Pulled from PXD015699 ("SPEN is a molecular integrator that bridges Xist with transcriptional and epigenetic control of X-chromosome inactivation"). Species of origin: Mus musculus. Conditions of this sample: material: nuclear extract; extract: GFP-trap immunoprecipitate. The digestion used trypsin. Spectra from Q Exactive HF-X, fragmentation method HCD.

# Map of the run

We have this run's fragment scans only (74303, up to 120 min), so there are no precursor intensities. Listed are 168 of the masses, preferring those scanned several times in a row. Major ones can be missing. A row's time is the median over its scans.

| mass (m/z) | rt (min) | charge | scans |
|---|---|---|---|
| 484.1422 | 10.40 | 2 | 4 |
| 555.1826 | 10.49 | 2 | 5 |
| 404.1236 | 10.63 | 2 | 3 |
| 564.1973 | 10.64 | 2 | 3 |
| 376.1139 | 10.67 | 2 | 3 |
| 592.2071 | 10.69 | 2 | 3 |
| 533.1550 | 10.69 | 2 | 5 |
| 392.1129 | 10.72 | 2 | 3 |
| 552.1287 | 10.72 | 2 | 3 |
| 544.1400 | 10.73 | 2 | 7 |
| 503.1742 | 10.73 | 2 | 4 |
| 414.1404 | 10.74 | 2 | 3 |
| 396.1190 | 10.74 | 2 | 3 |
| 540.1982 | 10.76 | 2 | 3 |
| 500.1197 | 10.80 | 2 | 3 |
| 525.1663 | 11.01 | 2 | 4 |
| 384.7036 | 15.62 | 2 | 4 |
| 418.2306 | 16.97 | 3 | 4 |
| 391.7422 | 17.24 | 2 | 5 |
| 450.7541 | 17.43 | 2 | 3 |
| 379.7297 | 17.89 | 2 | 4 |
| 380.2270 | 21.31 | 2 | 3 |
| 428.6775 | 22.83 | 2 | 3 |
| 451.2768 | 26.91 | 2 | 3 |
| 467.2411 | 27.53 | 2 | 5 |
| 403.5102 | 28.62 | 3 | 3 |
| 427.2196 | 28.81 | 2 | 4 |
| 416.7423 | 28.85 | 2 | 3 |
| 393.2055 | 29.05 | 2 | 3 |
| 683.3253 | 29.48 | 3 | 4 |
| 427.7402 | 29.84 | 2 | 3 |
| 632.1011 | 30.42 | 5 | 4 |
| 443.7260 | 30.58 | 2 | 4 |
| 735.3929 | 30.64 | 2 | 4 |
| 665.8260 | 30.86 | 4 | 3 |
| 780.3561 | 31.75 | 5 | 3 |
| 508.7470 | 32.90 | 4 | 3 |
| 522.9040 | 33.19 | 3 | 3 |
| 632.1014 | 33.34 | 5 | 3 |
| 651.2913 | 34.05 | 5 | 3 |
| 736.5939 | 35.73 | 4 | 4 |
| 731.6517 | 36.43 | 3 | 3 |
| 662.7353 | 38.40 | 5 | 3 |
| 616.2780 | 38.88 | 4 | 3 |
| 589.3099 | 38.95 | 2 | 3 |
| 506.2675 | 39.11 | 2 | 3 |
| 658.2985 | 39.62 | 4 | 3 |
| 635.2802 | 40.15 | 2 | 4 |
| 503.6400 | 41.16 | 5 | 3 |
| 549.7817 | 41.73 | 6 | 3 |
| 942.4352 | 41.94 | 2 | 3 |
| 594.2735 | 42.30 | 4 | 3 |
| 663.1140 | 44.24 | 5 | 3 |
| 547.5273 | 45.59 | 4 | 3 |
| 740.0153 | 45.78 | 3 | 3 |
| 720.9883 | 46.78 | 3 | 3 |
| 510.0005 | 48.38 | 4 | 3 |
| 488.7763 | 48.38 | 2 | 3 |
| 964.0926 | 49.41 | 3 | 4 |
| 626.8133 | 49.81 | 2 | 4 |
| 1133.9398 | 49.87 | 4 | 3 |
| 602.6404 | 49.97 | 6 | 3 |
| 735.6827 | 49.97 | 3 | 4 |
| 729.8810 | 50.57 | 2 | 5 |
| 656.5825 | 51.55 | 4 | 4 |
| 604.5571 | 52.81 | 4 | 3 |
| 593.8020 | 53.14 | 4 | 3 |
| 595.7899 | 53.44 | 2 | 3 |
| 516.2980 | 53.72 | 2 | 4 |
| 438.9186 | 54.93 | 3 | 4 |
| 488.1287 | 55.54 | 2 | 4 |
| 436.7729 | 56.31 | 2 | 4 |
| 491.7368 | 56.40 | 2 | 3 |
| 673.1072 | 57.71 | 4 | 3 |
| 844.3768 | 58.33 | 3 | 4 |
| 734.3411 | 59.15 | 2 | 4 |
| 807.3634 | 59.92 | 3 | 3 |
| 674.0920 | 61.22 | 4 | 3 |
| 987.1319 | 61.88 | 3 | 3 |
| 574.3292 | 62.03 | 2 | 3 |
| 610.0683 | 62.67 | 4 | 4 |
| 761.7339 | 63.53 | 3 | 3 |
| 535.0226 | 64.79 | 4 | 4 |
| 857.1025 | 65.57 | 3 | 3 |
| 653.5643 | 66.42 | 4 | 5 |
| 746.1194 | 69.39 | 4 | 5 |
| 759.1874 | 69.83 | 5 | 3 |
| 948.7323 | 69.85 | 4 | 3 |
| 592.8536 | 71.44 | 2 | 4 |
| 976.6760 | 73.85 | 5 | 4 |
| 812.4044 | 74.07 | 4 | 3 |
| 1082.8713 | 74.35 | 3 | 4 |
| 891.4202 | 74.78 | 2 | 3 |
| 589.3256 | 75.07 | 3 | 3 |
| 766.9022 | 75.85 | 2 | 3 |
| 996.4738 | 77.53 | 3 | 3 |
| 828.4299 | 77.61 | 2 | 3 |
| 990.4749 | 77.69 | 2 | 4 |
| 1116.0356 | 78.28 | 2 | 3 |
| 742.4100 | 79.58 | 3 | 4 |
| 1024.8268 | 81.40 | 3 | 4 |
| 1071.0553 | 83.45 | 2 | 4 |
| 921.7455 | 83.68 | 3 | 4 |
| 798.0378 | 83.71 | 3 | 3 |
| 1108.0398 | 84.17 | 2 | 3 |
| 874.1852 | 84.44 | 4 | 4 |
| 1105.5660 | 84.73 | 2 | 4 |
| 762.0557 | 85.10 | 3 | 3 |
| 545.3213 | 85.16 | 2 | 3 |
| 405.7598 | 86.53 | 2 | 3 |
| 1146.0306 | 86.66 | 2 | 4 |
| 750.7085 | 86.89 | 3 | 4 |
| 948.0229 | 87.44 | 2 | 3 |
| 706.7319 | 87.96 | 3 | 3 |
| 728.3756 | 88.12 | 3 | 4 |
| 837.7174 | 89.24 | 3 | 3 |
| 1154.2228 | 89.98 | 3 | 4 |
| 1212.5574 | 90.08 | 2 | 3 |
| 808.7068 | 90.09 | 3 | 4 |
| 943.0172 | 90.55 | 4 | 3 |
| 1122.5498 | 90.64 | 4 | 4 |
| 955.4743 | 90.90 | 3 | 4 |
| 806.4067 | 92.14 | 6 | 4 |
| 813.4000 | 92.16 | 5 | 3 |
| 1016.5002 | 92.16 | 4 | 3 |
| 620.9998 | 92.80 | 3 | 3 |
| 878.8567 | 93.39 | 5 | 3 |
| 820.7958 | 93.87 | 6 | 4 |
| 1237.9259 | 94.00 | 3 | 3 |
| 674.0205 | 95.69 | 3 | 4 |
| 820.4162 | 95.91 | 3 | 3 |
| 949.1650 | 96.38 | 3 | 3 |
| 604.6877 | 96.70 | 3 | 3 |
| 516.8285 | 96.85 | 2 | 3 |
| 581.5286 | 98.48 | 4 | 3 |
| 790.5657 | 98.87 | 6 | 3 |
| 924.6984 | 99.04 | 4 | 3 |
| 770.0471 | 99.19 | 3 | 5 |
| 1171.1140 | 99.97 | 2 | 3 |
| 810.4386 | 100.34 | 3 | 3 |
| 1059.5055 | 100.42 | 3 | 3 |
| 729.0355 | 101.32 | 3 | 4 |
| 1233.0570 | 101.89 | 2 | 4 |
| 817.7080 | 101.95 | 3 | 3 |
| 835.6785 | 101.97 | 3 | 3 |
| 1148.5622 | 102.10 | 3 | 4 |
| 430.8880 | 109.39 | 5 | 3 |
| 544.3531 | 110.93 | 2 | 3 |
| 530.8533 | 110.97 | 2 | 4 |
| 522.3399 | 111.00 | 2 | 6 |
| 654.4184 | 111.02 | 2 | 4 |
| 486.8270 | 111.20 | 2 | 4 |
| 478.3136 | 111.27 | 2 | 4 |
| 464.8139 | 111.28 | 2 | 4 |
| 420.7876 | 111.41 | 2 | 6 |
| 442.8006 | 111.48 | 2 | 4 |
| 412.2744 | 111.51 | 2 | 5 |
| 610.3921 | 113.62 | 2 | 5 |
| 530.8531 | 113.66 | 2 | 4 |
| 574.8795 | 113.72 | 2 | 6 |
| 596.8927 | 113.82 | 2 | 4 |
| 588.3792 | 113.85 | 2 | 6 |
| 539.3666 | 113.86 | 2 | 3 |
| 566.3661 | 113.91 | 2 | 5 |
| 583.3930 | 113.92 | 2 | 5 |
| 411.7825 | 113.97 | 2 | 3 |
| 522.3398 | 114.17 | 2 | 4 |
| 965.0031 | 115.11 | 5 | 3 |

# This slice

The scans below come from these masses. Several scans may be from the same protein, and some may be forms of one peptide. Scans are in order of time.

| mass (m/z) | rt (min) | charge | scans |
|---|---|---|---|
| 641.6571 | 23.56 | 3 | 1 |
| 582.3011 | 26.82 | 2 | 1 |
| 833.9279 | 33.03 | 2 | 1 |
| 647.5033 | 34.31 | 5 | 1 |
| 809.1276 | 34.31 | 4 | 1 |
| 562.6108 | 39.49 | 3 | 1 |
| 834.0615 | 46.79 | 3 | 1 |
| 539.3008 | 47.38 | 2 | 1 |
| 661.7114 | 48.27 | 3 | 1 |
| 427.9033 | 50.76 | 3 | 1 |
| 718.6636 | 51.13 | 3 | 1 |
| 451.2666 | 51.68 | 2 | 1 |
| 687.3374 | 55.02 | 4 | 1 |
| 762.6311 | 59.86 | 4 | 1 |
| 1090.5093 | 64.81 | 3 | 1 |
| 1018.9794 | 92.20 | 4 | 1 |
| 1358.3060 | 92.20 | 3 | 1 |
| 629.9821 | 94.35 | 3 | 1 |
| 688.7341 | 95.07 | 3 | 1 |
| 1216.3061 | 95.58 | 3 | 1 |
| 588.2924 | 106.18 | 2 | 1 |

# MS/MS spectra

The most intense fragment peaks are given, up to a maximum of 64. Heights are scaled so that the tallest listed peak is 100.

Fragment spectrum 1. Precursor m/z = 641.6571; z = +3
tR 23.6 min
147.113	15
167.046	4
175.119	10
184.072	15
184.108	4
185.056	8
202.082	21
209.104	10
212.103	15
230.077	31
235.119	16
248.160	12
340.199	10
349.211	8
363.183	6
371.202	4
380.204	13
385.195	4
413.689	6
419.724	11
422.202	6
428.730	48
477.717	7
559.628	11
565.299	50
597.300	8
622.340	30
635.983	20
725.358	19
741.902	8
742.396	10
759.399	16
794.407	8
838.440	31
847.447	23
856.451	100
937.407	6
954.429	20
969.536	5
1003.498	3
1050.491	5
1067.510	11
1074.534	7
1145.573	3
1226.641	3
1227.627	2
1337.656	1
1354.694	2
Best candidate: NDPNKQEQIPHSSVTTK, probability 99%
Peak labels:
| m/z | ion |
|---|---|
| 856.451 | y(8) |
| 565.299 | y(15)^3 |
| 428.730 | y(8)^2 |
| 230.077 | b(2) |
| 838.440 | y(8)-H2O |
| 622.340 | y(6) |
| 847.447 | y(15)^2 |
| 202.082 | a(2) |
| 954.429 | b(8) |
| 635.983 | parent-NH3^3 |
| 725.358 | int(PNKQEQ) |
| 759.399 | y(7) |
| 235.119 | int(PH) |
| 147.113 | y(1) |
| 212.103 | int(PN) |
| 380.204 | y(7)^2 |
| 248.160 | y(2) |
| 419.724 | y(8)-H2O^2 |
| 1067.510 | b(9) |
| 340.199 | int(PNK) |
| 741.902 | y(13)^2 |
| 349.211 | y(3) |
| 597.300 | int(PNKQE) |
| 477.717 | b(8)^2 |
| 413.689 | b(7)^2 |
| 937.407 | b(8)-NH3 |
| 969.536 | y(9) |
| 1050.491 | b(9)-NH3 |
| 371.202 | y(7)-H2O^2 |
| 184.108 | int(PN-CO) |
| 1226.641 | y(11) |
| 1354.694 | y(12) |

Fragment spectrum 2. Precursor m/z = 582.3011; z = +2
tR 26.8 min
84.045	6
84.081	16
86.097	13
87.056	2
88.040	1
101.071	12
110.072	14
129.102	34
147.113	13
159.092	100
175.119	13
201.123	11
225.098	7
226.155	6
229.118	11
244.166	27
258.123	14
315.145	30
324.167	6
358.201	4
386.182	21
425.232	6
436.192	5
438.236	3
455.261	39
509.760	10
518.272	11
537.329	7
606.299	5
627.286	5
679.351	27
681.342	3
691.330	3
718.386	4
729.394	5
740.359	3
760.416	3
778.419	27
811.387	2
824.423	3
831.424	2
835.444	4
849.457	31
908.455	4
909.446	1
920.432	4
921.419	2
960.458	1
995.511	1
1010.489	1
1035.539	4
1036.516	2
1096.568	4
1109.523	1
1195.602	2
Best candidate: GAWAVSHPNPK, probability 99%
Peak labels:
| m/z | ion |
|---|---|
| 159.092 | immonium W |
| 455.261 | y(4) |
| 129.102 | y(1)-H2O |
| 849.457 | y(8) |
| 315.145 | b(3) |
| 679.351 | y(6) |
| 244.166 | y(2) |
| 778.419 | y(7) |
| 386.182 | b(4) |
| 84.081 | immonium K-NH3 |
| 110.072 | immonium H |
| 258.123 | int(AW) |
| 147.113 | y(1) |
| 101.071 | a(2) |
| 518.272 | y(9)^2 |
| 509.760 | y(9)-NH3^2 |
| 225.098 | int(SH) |
| 226.155 | y(2)-H2O |
| 425.232 | y(8)^2 |
| 324.167 | int(VSH) |
| 436.192 | int(SHPN) |
| 920.432 | b(9) |
| 1035.539 | y(9) |
| 438.236 | y(4)-NH3 |
| 760.416 | y(7)-H2O |
| 691.330 | b(7)-H2O |
| 87.056 | immonium N |

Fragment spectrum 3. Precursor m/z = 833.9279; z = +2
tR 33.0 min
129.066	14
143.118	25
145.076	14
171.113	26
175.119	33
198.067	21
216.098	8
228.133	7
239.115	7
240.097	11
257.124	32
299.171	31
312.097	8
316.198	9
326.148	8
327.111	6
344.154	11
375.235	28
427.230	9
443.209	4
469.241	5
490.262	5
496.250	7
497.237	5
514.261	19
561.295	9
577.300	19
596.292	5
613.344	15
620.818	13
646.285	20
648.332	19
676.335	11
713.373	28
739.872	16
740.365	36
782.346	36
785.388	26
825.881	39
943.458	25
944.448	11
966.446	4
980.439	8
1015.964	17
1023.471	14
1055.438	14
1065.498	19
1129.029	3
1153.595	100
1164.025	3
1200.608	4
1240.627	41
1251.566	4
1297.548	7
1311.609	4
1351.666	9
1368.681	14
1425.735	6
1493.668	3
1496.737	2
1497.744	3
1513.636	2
Best candidate: AVQQSPLSAHSADSIR, probability 99%
Peak labels:
| m/z | ion |
|---|---|
| 1153.595 | y(11) |
| 1240.627 | y(12) |
| 740.365 | y(14)-NH3^2 |
| 175.119 | y(1) |
| 257.124 | int(QQ) |
| 299.171 | b(3) |
| 375.235 | y(3) |
| 171.113 | b(2) |
| 785.388 | y(7) |
| 143.118 | a(2) |
| 943.458 | y(9) |
| 577.300 | y(11)^2 |
| 648.332 | y(6) |
| 514.261 | b(5) |
| 739.872 | y(14)-H2O^2 |
| 1368.681 | y(13) |
| 620.818 | y(12)^2 |
| 344.154 | int(QQS) |
| 676.335 | y(13)-NH3^2 |
| 1351.666 | y(13)-NH3 |
| 561.295 | y(5) |
| 427.230 | b(4) |
| 326.148 | int(QQS-H2O) |
| 216.098 | int(QS) |
| 496.250 | b(5)-H2O |
| 228.133 | int(VQ) |
| 497.237 | b(5)-NH3 |
| 490.262 | y(4) |
| 1497.744 | y(14) M+1 |
| 1496.737 | y(14) |

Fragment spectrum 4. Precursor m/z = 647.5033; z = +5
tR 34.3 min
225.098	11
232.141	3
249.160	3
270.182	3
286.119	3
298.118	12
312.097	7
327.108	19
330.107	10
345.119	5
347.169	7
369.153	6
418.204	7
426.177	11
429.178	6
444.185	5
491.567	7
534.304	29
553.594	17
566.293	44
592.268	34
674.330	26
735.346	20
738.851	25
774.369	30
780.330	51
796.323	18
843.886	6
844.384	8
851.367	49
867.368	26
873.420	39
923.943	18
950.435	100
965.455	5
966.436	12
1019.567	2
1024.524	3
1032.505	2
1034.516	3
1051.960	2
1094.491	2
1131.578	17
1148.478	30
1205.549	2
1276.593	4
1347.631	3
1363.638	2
Best candidate: HSAGEEGQRKESGFWAESEPDEQKPYVR, probability 90%
Peak labels:
| m/z | ion |
|---|---|
| 566.293 | y(9)^2 |
| 774.369 | y(13)^2 |
| 534.304 | y(4) |
| 674.330 | y(11)^2 |
| 738.851 | y(12)^2 |
| 796.323 | b(8) |
| 1131.578 | y(9) |
| 225.098 | b(2) |
| 844.384 | b(15)^2 M+1 |
| 843.886 | b(15)^2 |
| 1034.516 | y(8) |
| 1051.960 | b(19)^2 |

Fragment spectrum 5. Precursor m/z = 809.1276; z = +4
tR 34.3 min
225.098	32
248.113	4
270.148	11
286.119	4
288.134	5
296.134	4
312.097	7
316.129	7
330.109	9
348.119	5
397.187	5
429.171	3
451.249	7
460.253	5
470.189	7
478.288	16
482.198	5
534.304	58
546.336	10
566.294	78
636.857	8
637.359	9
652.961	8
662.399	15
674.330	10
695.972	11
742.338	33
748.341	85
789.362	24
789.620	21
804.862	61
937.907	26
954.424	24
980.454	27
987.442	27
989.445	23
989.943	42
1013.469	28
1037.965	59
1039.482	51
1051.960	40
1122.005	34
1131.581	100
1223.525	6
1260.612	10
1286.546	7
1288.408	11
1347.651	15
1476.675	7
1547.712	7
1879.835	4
The same neutral mass as scan 4, in a different charge state and at about the same time. The peaks in common include that scan's b(2), b(19)^2, y(4), y(9), y(9)^2 and y(11)^2.
Best candidate: HSAGEEGQRKESGFWAESEPDEQKPYVR, probability 90%
Peak labels:
| m/z | ion |
|---|---|
| 1131.581 | y(9) |
| 566.294 | y(9)^2 |
| 804.862 | parent-NH3^4 |
| 534.304 | y(4) |
| 1051.960 | b(19)^2 |
| 742.338 | b(14)-NH3^2 |
| 225.098 | b(2) |
| 987.442 | b(18)^2 |
| 1347.651 | y(11) |
| 662.399 | y(5) |
| 674.330 | y(11)^2 |
| 1260.612 | y(10) |
| 1286.546 | b(23)^2 |
| 1547.712 | y(13) |
| 1476.675 | y(12) |
| 451.249 | y(7)-H2O^2 |
| 470.189 | int(PDEQ) |
| 460.253 | y(7)^2 |
| 482.198 | b(5) |
| 296.134 | b(3) |

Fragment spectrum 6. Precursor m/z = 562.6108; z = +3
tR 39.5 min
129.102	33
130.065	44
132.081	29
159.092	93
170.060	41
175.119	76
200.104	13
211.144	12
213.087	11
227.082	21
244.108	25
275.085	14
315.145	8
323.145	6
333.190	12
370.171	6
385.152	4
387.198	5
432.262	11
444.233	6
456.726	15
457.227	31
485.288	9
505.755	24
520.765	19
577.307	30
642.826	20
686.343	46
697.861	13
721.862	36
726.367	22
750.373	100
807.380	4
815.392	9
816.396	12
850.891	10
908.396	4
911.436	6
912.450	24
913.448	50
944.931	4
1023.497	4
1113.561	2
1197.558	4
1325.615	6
Best candidate: WGASMITRPQGNPDR, probability 99%
Peak labels:
| m/z | ion |
|---|---|
| 750.373 | y(14)^2 |
| 159.092 | immonium W |
| 175.119 | y(1) |
| 686.343 | y(12)^2 |
| 721.862 | y(13)^2 |
| 577.307 | y(10)^2 |
| 244.108 | b(2) |
| 642.826 | y(11)^2 |
| 520.765 | y(9)^2 |
| 213.087 | int(PD) |
| 315.145 | b(3) |
| 370.171 | y(3)-NH3 |
| 387.198 | y(3) |
| 1023.497 | y(9)-NH3 |

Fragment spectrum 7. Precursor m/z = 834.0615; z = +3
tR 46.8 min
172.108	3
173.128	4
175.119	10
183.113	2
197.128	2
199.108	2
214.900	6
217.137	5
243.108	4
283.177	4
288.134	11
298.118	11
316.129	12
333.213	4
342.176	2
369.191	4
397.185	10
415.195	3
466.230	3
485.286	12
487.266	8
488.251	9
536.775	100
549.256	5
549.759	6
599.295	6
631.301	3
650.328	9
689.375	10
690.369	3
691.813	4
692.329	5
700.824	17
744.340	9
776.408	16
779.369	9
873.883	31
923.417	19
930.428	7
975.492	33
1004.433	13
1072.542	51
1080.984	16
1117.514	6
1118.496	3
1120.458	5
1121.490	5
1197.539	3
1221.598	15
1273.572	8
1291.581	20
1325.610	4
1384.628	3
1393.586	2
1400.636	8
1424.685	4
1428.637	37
Best candidate: LMENMRNDISSHPPVEGSYAPR, probability 90%
Peak labels:
| m/z | ion |
|---|---|
| 536.775 | y(10)^2 |
| 1072.542 | y(10) |
| 1428.637 | b(12) |
| 975.492 | y(9) |
| 1291.581 | b(11) |
| 1004.433 | b(8) |
| 175.119 | y(1) |
| 779.369 | y(7) |
| 488.251 | y(9)^2 |
| 650.328 | y(6) |
| 1400.636 | a(12) |
| 1273.572 | b(11)-H2O |
| 1117.514 | b(9) |
| 217.137 | a(2) |
| 172.108 | y(3)^2 |
| 197.128 | int(PV) |

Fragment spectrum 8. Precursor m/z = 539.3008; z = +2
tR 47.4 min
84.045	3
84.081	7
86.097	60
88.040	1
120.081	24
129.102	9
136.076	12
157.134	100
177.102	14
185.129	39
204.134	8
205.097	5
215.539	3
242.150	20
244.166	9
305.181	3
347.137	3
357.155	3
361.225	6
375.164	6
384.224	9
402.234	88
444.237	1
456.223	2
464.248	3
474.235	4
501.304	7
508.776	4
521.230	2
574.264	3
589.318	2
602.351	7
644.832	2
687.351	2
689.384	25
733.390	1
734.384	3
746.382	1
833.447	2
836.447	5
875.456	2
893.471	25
Best candidate: ALGFSTVPTGK, probability 99%
Peak labels:
| m/z | ion |
|---|---|
| 157.134 | a(2) |
| 402.234 | y(4) |
| 86.097 | immonium L/I |
| 185.129 | b(2) |
| 893.471 | y(9) |
| 689.384 | y(7) |
| 120.081 | immonium F |
| 242.150 | b(3) |
| 177.102 | int(GF-CO) |
| 129.102 | y(1)-H2O |
| 384.224 | y(4)-H2O |
| 204.134 | y(2) |
| 602.351 | y(6) |
| 84.081 | immonium K-NH3 |
| 501.304 | y(5) |
| 836.447 | y(8) |
| 205.097 | int(GF) |
| 305.181 | y(3) |
| 875.456 | y(9)-H2O |

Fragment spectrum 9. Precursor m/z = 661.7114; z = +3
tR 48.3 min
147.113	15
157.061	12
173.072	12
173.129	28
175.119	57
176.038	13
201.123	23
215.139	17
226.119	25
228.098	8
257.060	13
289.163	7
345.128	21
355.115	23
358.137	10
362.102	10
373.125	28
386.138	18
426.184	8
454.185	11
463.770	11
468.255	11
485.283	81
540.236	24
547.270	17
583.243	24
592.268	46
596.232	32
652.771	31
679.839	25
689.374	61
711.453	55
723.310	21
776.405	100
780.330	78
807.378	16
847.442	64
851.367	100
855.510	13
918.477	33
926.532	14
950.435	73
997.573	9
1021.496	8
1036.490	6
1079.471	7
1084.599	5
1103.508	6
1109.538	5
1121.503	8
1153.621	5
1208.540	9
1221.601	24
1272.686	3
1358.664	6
Best candidate: ELRIETIAASSTPTPIRK, probability 90%
Peak labels:
| m/z | ion |
|---|---|
| 711.453 | y(6) |
| 215.139 | a(2) |
| 147.113 | y(1) |
| 926.532 | b(8) |
| 463.770 | b(8)^2 |
| 997.573 | b(9) |
| 1084.599 | b(10) |
| 1153.621 | b(11)-H2O |
| 1272.686 | b(12) |

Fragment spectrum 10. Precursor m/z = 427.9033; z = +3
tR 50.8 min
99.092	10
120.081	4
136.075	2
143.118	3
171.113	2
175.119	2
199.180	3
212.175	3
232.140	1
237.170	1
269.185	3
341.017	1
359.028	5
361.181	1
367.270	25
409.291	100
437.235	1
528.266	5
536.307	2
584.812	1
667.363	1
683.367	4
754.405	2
Best candidate: LIYFLRDEGR, probability 90%
Peak labels:
| m/z | ion |
|---|---|
| 528.266 | y(8)^2 |
| 120.081 | immonium F |
| 199.180 | a(2) |
| 136.075 | immonium Y |
| 175.119 | y(1) |
| 584.812 | y(9)^2 |
| 232.140 | y(2) |
| 361.181 | y(3) |

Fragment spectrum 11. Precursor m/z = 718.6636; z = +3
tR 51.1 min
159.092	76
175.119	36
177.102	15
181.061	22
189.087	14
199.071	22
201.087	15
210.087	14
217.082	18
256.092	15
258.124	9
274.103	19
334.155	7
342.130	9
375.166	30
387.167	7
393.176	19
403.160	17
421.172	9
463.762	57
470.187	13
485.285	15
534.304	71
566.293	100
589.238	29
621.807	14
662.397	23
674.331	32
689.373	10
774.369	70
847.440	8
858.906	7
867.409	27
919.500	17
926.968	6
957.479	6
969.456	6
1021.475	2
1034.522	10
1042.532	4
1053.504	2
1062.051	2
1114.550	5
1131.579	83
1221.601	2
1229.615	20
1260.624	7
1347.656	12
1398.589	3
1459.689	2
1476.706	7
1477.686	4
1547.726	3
Against scan 4, this peptide measures about 1079.51 Da lighter. Recurring here: scan 4's y(4), y(8), y(9), y(9)^2, y(11)^2 and y(13)^2.
Best candidate: ESGFWAESEPDEQKPYVR, probability 99%
Peak labels:
| m/z | ion |
|---|---|
| 566.293 | y(9)^2 |
| 1131.579 | y(9) |
| 159.092 | immonium W |
| 534.304 | y(4) |
| 774.369 | y(13)^2 |
| 175.119 | y(1) |
| 674.331 | y(11)^2 |
| 589.238 | b(5)-H2O |
| 867.409 | y(14)^2 |
| 662.397 | y(5) |
| 199.071 | b(2)-H2O |
| 393.176 | a(4) |
| 274.103 | b(3) |
| 217.082 | b(2) |
| 919.500 | y(7) |
| 403.160 | b(4)-H2O |
| 201.087 | int(AE) |
| 256.092 | b(3)-H2O |
| 189.087 | a(2) |
| 621.807 | y(10)-H2O^2 |
| 470.187 | int(PDEQ) |
| 1347.656 | y(11) |
| 1034.522 | y(8) |
| 258.124 | int(WA) |
| 421.172 | b(4) |
| 342.130 | int(EPD) |
| 1476.706 | y(12) |
| 1260.624 | y(10) |
| 387.167 | int(WAE) |
| 334.155 | int(FW) |
| 969.456 | y(16)^2 |
| 1114.550 | y(9)-NH3 |
| 1547.726 | y(13) |

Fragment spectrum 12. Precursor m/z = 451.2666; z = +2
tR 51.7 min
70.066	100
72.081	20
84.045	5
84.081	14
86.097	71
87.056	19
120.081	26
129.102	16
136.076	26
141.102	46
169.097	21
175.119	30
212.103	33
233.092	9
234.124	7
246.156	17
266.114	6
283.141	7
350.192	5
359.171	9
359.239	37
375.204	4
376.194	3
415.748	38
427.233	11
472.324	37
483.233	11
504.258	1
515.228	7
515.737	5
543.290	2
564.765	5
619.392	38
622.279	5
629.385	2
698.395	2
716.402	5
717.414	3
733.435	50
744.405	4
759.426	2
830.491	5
Best candidate: APNFLLAR, probability 99%
Peak labels:
| m/z | ion |
|---|---|
| 70.066 | immonium P |
| 86.097 | immonium L/I |
| 733.435 | y(6) |
| 141.102 | a(2) |
| 415.748 | y(7)^2 |
| 619.392 | y(5) |
| 359.239 | y(3) |
| 472.324 | y(4) |
| 212.103 | int(PN) |
| 175.119 | y(1) |
| 120.081 | immonium F |
| 169.097 | b(2) |
| 87.056 | immonium N |
| 246.156 | y(2) |
| 359.171 | int(PNF) |
| 283.141 | b(3) |
| 266.114 | b(3)-NH3 |
| 830.491 | y(7) |
| 716.402 | y(6)-NH3 |
| 375.204 | int(NFL) |
| 543.290 | b(5) |

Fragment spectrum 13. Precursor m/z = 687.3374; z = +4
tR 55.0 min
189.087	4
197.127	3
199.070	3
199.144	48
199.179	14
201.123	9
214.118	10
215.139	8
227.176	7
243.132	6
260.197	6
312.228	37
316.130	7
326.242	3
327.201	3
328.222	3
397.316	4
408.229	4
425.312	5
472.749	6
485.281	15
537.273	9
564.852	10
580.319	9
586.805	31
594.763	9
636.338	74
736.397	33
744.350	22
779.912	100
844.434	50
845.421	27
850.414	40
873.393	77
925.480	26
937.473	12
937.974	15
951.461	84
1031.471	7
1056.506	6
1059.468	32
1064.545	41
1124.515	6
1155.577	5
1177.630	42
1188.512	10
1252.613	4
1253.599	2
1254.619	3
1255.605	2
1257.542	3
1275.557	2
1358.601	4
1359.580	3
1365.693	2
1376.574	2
Best candidate: LTRDEEEWESTVVVEEQEQVRR, probability 99%
Peak labels:
| m/z | ion |
|---|---|
| 779.912 | y(13)^2 |
| 873.393 | b(7) |
| 636.338 | y(10)^2 |
| 844.434 | y(14)^2 |
| 199.144 | int(VV) |
| 736.397 | y(12)^2 |
| 1059.468 | b(8) |
| 586.805 | y(9)^2 |
| 744.350 | b(6) |
| 937.974 | y(15)^2 M+1 |
| 937.473 | y(15)^2 |
| 1188.512 | b(9) |
| 537.273 | y(8)^2 |
| 594.763 | b(9)^2 |
| 201.123 | int(TV) |
| 215.139 | b(2) |
| 316.130 | int(EW) |
| 1056.506 | y(8)-NH3 |
| 472.749 | y(7)^2 |
| 1155.577 | y(9)-NH3 |
| 189.087 | int(ST) |
| 408.229 | y(6)^2 |
| 197.127 | b(2)-H2O |
| 1359.580 | b(11)-NH3 |
| 1257.542 | b(10)-H2O |
| 1275.557 | b(10) |

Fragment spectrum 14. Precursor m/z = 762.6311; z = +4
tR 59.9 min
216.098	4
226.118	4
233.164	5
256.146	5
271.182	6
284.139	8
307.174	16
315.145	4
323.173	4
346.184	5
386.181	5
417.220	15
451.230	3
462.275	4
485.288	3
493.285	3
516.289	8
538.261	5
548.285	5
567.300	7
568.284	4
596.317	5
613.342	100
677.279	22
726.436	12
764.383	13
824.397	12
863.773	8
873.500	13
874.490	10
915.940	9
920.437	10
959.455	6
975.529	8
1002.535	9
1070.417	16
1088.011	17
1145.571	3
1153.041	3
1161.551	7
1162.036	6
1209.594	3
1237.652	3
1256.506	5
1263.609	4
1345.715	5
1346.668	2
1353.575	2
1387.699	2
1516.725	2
Relative to scan 2, this peptide measures about 1883.91 Da heavier. The peaks in common include scan 2's b(3), b(4) and b(9).
Best candidate: GAWAVSHPNPKEIEAQDSQEFLPVAGNR, probability 99%
Peak labels:
| m/z | ion |
|---|---|
| 613.342 | y(6) |
| 1088.011 | b(20)^2 |
| 307.174 | y(6)^2 |
| 417.220 | y(4) |
| 873.500 | y(8) |
| 726.436 | y(7) |
| 920.437 | b(9) |
| 915.940 | b(17)^2 |
| 1002.535 | y(9) |
| 516.289 | y(5) |
| 1161.551 | b(21)^2 |
| 959.455 | b(18)^2 |
| 386.181 | b(4) |
| 346.184 | y(3) |
| 596.317 | y(6)-NH3 |
| 216.098 | int(SQ) |
| 315.145 | b(3) |
| 1153.041 | b(21)-NH3^2 |
| 1145.571 | b(11) |
| 1387.699 | b(13) |

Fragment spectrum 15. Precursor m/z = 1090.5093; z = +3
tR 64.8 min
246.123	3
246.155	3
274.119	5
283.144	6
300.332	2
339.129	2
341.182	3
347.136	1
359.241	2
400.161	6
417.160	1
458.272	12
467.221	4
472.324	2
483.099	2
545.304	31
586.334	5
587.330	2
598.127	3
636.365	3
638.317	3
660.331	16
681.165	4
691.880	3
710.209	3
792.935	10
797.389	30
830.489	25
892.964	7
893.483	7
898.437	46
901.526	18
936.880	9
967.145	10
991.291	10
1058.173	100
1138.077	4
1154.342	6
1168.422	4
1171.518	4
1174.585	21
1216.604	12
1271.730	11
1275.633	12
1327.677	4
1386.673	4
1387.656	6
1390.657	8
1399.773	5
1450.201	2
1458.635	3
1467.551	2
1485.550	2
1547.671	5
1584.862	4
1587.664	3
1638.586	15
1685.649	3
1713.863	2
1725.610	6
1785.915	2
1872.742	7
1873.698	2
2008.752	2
Relative to scan 12, the neutral mass is about 2367.99 Da heavier. Recurring here: that scan's y(2), y(3), y(4) and y(7).
Best candidate: SWGS(ph)PDKGTGDMSVAEGQQGQGKAPNFLLAR, probability 95%
Peak labels:
| m/z | ion |
|---|---|
| 830.489 | y(7) |
| 901.526 | y(8) |
| 1216.604 | y(24)^2 |
| 1271.730 | y(12) |
| 792.935 | y(15)^2 |
| 400.161 | b(4)-H3PO4 |
| 1399.773 | y(13) |
| 274.119 | b(2) |
| 1171.518 | b(24)-H3PO4^2 |
| 1584.862 | y(15) |
| 1168.422 | b(11) |
| 1587.664 | b(16)-H3PO4 |
| 246.123 | a(2) |
| 1458.635 | b(15)-H3PO4 |
| 1685.649 | b(16) |
| 246.155 | y(2) |
| 341.182 | int(PDK) |
| 691.880 | y(13)-NH3^2 |
| 636.365 | y(12)^2 |
| 359.241 | y(3) |
| 1467.551 | b(14)-H2O |
| 472.324 | y(4) |

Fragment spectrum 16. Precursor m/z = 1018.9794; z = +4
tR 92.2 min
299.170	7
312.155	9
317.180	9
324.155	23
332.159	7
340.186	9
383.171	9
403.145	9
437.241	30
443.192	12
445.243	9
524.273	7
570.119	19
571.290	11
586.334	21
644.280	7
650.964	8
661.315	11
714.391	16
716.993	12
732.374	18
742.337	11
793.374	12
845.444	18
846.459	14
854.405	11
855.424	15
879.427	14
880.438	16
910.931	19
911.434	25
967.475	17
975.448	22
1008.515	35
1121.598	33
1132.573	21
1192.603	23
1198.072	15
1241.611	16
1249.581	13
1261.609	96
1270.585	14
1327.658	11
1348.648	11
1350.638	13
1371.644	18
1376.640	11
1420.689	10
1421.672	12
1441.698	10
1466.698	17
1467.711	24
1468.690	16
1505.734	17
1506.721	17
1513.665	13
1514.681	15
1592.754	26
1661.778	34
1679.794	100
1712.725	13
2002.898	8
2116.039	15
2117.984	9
Best candidate: ADDTFEALRIEPFSSPPELPDVMKPQDSGGSANEQAVQ, probability 60% / none of these, probability 40%
Peak labels:
| m/z | ion |
|---|---|
| 1679.794 | b(15) |
| 1261.609 | b(11) |
| 1661.778 | b(15)-H2O |
| 437.241 | int(PPEL) |
| 1592.754 | b(14) |
| 324.155 | int(PPE) |
| 1132.573 | b(10) |
| 1505.734 | b(13) |
| 2116.039 | b(19) |
| 1270.585 | b(23)-H2O^2 |
| 443.192 | int(ANEQ) |
| 571.290 | int(PDVMK) |
| 742.337 | y(7)-NH3 |
| 317.180 | y(3) |
| 312.155 | int(PDV) |
| 403.145 | b(4) |
| 340.186 | int(IEP) |
| 445.243 | y(4) |
| 332.159 | int(PFS) |
| 299.170 | y(3)-H2O |

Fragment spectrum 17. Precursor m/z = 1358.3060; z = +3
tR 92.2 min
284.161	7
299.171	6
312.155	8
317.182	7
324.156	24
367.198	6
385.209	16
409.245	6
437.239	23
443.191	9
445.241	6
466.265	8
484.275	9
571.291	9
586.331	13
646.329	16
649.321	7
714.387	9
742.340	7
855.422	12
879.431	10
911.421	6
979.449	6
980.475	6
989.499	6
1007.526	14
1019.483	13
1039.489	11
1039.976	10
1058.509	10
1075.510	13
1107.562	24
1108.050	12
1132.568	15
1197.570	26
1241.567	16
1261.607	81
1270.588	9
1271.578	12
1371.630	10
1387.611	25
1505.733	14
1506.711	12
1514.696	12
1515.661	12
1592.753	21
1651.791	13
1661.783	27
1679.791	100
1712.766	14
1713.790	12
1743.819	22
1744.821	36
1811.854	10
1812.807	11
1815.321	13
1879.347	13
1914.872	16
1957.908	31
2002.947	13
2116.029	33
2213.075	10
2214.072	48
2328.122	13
Best candidate: ADDTFEALRIEPFSSPPELPDVMKPQDSGGSANEQAVQ, probability 90%
Peak labels:
| m/z | ion |
|---|---|
| 1679.791 | b(15) |
| 1261.607 | b(11) |
| 2116.029 | b(19) |
| 1957.908 | y(19) |
| 1661.783 | b(15)-H2O |
| 1197.570 | y(23)^2 |
| 1387.611 | y(14) |
| 324.156 | int(PPE) |
| 437.239 | int(PPEL) |
| 1592.753 | b(14) |
| 1132.568 | b(10) |
| 1505.733 | b(13) |
| 2328.122 | b(21) |
| 2002.947 | b(18) |
| 1019.483 | b(9) |
| 1651.791 | a(15) |
| 1058.509 | b(19)^2 |
| 2213.075 | b(20) |
| 443.191 | int(ANEQ) |
| 571.291 | int(PDVMK) |
| 312.155 | int(PDV) |
| 742.340 | y(7)-NH3 |
| 649.321 | int(PPELPD) |
| 317.182 | y(3) |
| 445.241 | y(4) |
| 299.171 | y(3)-H2O |
| 979.449 | y(19)^2 |

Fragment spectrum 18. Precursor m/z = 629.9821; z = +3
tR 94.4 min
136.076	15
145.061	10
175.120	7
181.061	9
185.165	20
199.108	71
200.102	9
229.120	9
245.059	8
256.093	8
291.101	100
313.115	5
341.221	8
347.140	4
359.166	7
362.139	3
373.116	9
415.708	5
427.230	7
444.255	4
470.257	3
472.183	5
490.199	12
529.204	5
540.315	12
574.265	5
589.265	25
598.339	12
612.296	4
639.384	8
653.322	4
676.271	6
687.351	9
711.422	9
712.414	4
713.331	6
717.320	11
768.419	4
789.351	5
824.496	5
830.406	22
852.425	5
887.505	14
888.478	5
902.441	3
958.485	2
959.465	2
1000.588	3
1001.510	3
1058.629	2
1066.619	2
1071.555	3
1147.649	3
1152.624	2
Best candidate: SPDDEFMNKLIYFLR, probability 85% / none of these, probability 15%
Peak labels:
| m/z | ion |
|---|---|
| 589.265 | b(10)^2 |
| 136.076 | immonium Y |
| 598.339 | y(4) |
| 711.422 | y(5) |
| 175.120 | y(1) |
| 824.496 | y(6) |
| 852.425 | y(13)^2 |

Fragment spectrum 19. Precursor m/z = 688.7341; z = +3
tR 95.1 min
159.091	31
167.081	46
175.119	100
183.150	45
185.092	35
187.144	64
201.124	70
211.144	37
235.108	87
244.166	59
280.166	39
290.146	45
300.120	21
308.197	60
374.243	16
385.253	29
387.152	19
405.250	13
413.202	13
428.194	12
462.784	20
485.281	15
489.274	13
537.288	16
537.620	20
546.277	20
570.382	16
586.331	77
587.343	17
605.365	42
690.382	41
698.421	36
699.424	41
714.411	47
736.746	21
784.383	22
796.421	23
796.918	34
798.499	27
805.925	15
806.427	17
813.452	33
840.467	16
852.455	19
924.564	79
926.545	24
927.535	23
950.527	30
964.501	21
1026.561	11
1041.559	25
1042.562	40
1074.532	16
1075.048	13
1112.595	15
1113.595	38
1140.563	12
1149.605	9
Best candidate: LFLAPLPSSDVPLGQQLLR, probability 75% / none of these, probability 25%
Peak labels:
| m/z | ion |
|---|---|
| 175.119 | y(1) |
| 924.564 | y(8) |
| 1041.559 | b(10) |
| 926.545 | b(9) |
| 462.784 | y(8)^2 |
| 374.243 | b(3) |

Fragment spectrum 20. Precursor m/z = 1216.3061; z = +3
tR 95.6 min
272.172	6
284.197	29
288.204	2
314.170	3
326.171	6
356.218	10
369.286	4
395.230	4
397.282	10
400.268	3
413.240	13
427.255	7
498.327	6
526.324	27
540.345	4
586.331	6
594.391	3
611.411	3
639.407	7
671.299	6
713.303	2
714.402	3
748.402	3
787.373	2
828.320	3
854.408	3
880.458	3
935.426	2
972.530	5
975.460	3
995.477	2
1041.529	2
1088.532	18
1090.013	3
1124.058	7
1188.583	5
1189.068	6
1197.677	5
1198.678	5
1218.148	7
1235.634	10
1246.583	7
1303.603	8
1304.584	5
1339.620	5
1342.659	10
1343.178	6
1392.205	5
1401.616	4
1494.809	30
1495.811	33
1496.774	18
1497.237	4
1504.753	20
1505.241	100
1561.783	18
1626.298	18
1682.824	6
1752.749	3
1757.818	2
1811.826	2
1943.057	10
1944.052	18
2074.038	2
Best candidate: AVLIELPEVVDYTMMPTHIPAEGGAWEVVVKPR, probability 90%
Peak labels:
| m/z | ion |
|---|---|
| 1495.811 | y(14) M+1 |
| 1494.809 | y(14) |
| 284.197 | b(3) |
| 526.324 | b(5) |
| 1504.753 | y(27)^2 |
| 1944.052 | y(18) M+1 |
| 1943.057 | y(18) |
| 356.218 | int(LIE) |
| 397.282 | b(4) |
| 427.255 | int(EVVV) |
| 639.407 | b(6) |
| 498.327 | a(5) |
| 272.172 | y(2) |
| 326.171 | int(PEV) |
| 1198.678 | y(11) M+1 |
| 1197.677 | y(11) |
| 369.286 | a(4) |
| 611.411 | a(6) |
| 400.268 | y(3) |
| 314.170 | int(VVD) |

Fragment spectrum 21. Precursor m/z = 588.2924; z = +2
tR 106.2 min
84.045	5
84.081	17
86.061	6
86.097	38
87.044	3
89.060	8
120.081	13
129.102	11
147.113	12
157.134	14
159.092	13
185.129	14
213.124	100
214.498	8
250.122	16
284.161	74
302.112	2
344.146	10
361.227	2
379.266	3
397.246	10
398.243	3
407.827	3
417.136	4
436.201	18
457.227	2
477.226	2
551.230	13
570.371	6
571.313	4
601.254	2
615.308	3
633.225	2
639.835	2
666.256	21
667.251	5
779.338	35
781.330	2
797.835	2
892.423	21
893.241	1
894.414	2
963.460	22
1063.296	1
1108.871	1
Best candidate: (ac)-AVALLDDWCK, probability 99%
Peak labels:
| m/z | ion |
|---|---|
| 213.124 | b(2) |
| 284.161 | b(3) |
| 86.097 | immonium L/I |
| 779.338 | y(6) |
| 963.460 | y(8) |
| 666.256 | y(5) |
| 892.423 | y(7) |
| 436.201 | y(3) |
| 84.081 | immonium K-NH3 |
| 250.122 | y(2) |
| 185.129 | a(2) |
| 159.092 | immonium W |
| 551.230 | y(4) |
| 147.113 | y(1) |
| 129.102 | y(1)-H2O |
| 397.246 | b(4) |
| 344.146 | int(LDD) |
| 86.061 | a(1) |
| 457.227 | int(LLDD) |
| 302.112 | int(DW) |

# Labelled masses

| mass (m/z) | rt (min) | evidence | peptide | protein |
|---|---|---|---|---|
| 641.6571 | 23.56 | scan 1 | NDPNKQEQIPHSSVTTK | Pnma5 |
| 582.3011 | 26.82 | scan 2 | GAWAVSHPNPK | Pnma5 |
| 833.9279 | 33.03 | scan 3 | AVQQSPLSAHSADSIR | Pnma5 |
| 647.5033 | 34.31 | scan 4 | HSAGEEGQRKESGFWAESEPDEQKPYVR | Pnma5 |
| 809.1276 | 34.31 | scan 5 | HSAGEEGQRKESGFWAESEPDEQKPYVR | Pnma5 |
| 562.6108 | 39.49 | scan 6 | WGASMITRPQGNPDR | Pnma5 |
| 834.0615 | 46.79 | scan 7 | LMENMRNDISSHPPVEGSYAPR | Snd1 |
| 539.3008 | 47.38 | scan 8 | ALGFSTVPTGK | Pnma5 |
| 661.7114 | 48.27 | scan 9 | ELRIETIAASSTPTPIRK | Agap3 |
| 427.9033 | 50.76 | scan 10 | LIYFLRDEGR | Pnma5 |
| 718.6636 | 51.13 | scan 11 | ESGFWAESEPDEQKPYVR | Pnma5 |
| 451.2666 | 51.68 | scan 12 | APNFLLAR | Pnma5 |
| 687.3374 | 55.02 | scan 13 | LTRDEEEWESTVVVEEQEQVRR | Pnma5 |
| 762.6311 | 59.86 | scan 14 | GAWAVSHPNPKEIEAQDSQEFLPVAGNR | Pnma5 |
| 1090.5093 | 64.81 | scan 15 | SWGS(ph)PDKGTGDMSVAEGQQGQGKAPNFLLAR | Pnma5 |
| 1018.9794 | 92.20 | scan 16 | ADDTFEALRIEPFSSPPELPDVMKPQDSGGSANEQAVQ (uncertain) | Elob, if the peptide is right |
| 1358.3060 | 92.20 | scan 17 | ADDTFEALRIEPFSSPPELPDVMKPQDSGGSANEQAVQ | Elob |
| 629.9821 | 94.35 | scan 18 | SPDDEFMNKLIYFLR | Pnma5 |
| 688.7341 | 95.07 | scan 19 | LFLAPLPSSDVPLGQQLLR (uncertain) | Agap3, if the peptide is right |
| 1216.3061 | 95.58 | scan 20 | AVLIELPEVVDYTMMPTHIPAEGGAWEVVVKPR | Pnma5 |
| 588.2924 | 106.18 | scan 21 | (ac)-AVALLDDWCK | Pnma5 |

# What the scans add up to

- Scans 1, 2, 3, 4, 5, 6, 8, 10, 11, 12, 13, 14, 15, 18, 20 and 21: 15 peptides of Paraneoplastic antigen-like protein 5 (Pnma5, Q5DTT8). These scans cover residues 2-11, 64-115, 123-133, 274-289, 325-346, 388-415, 424-451, 457-504 and 516-530 of its 618 residues.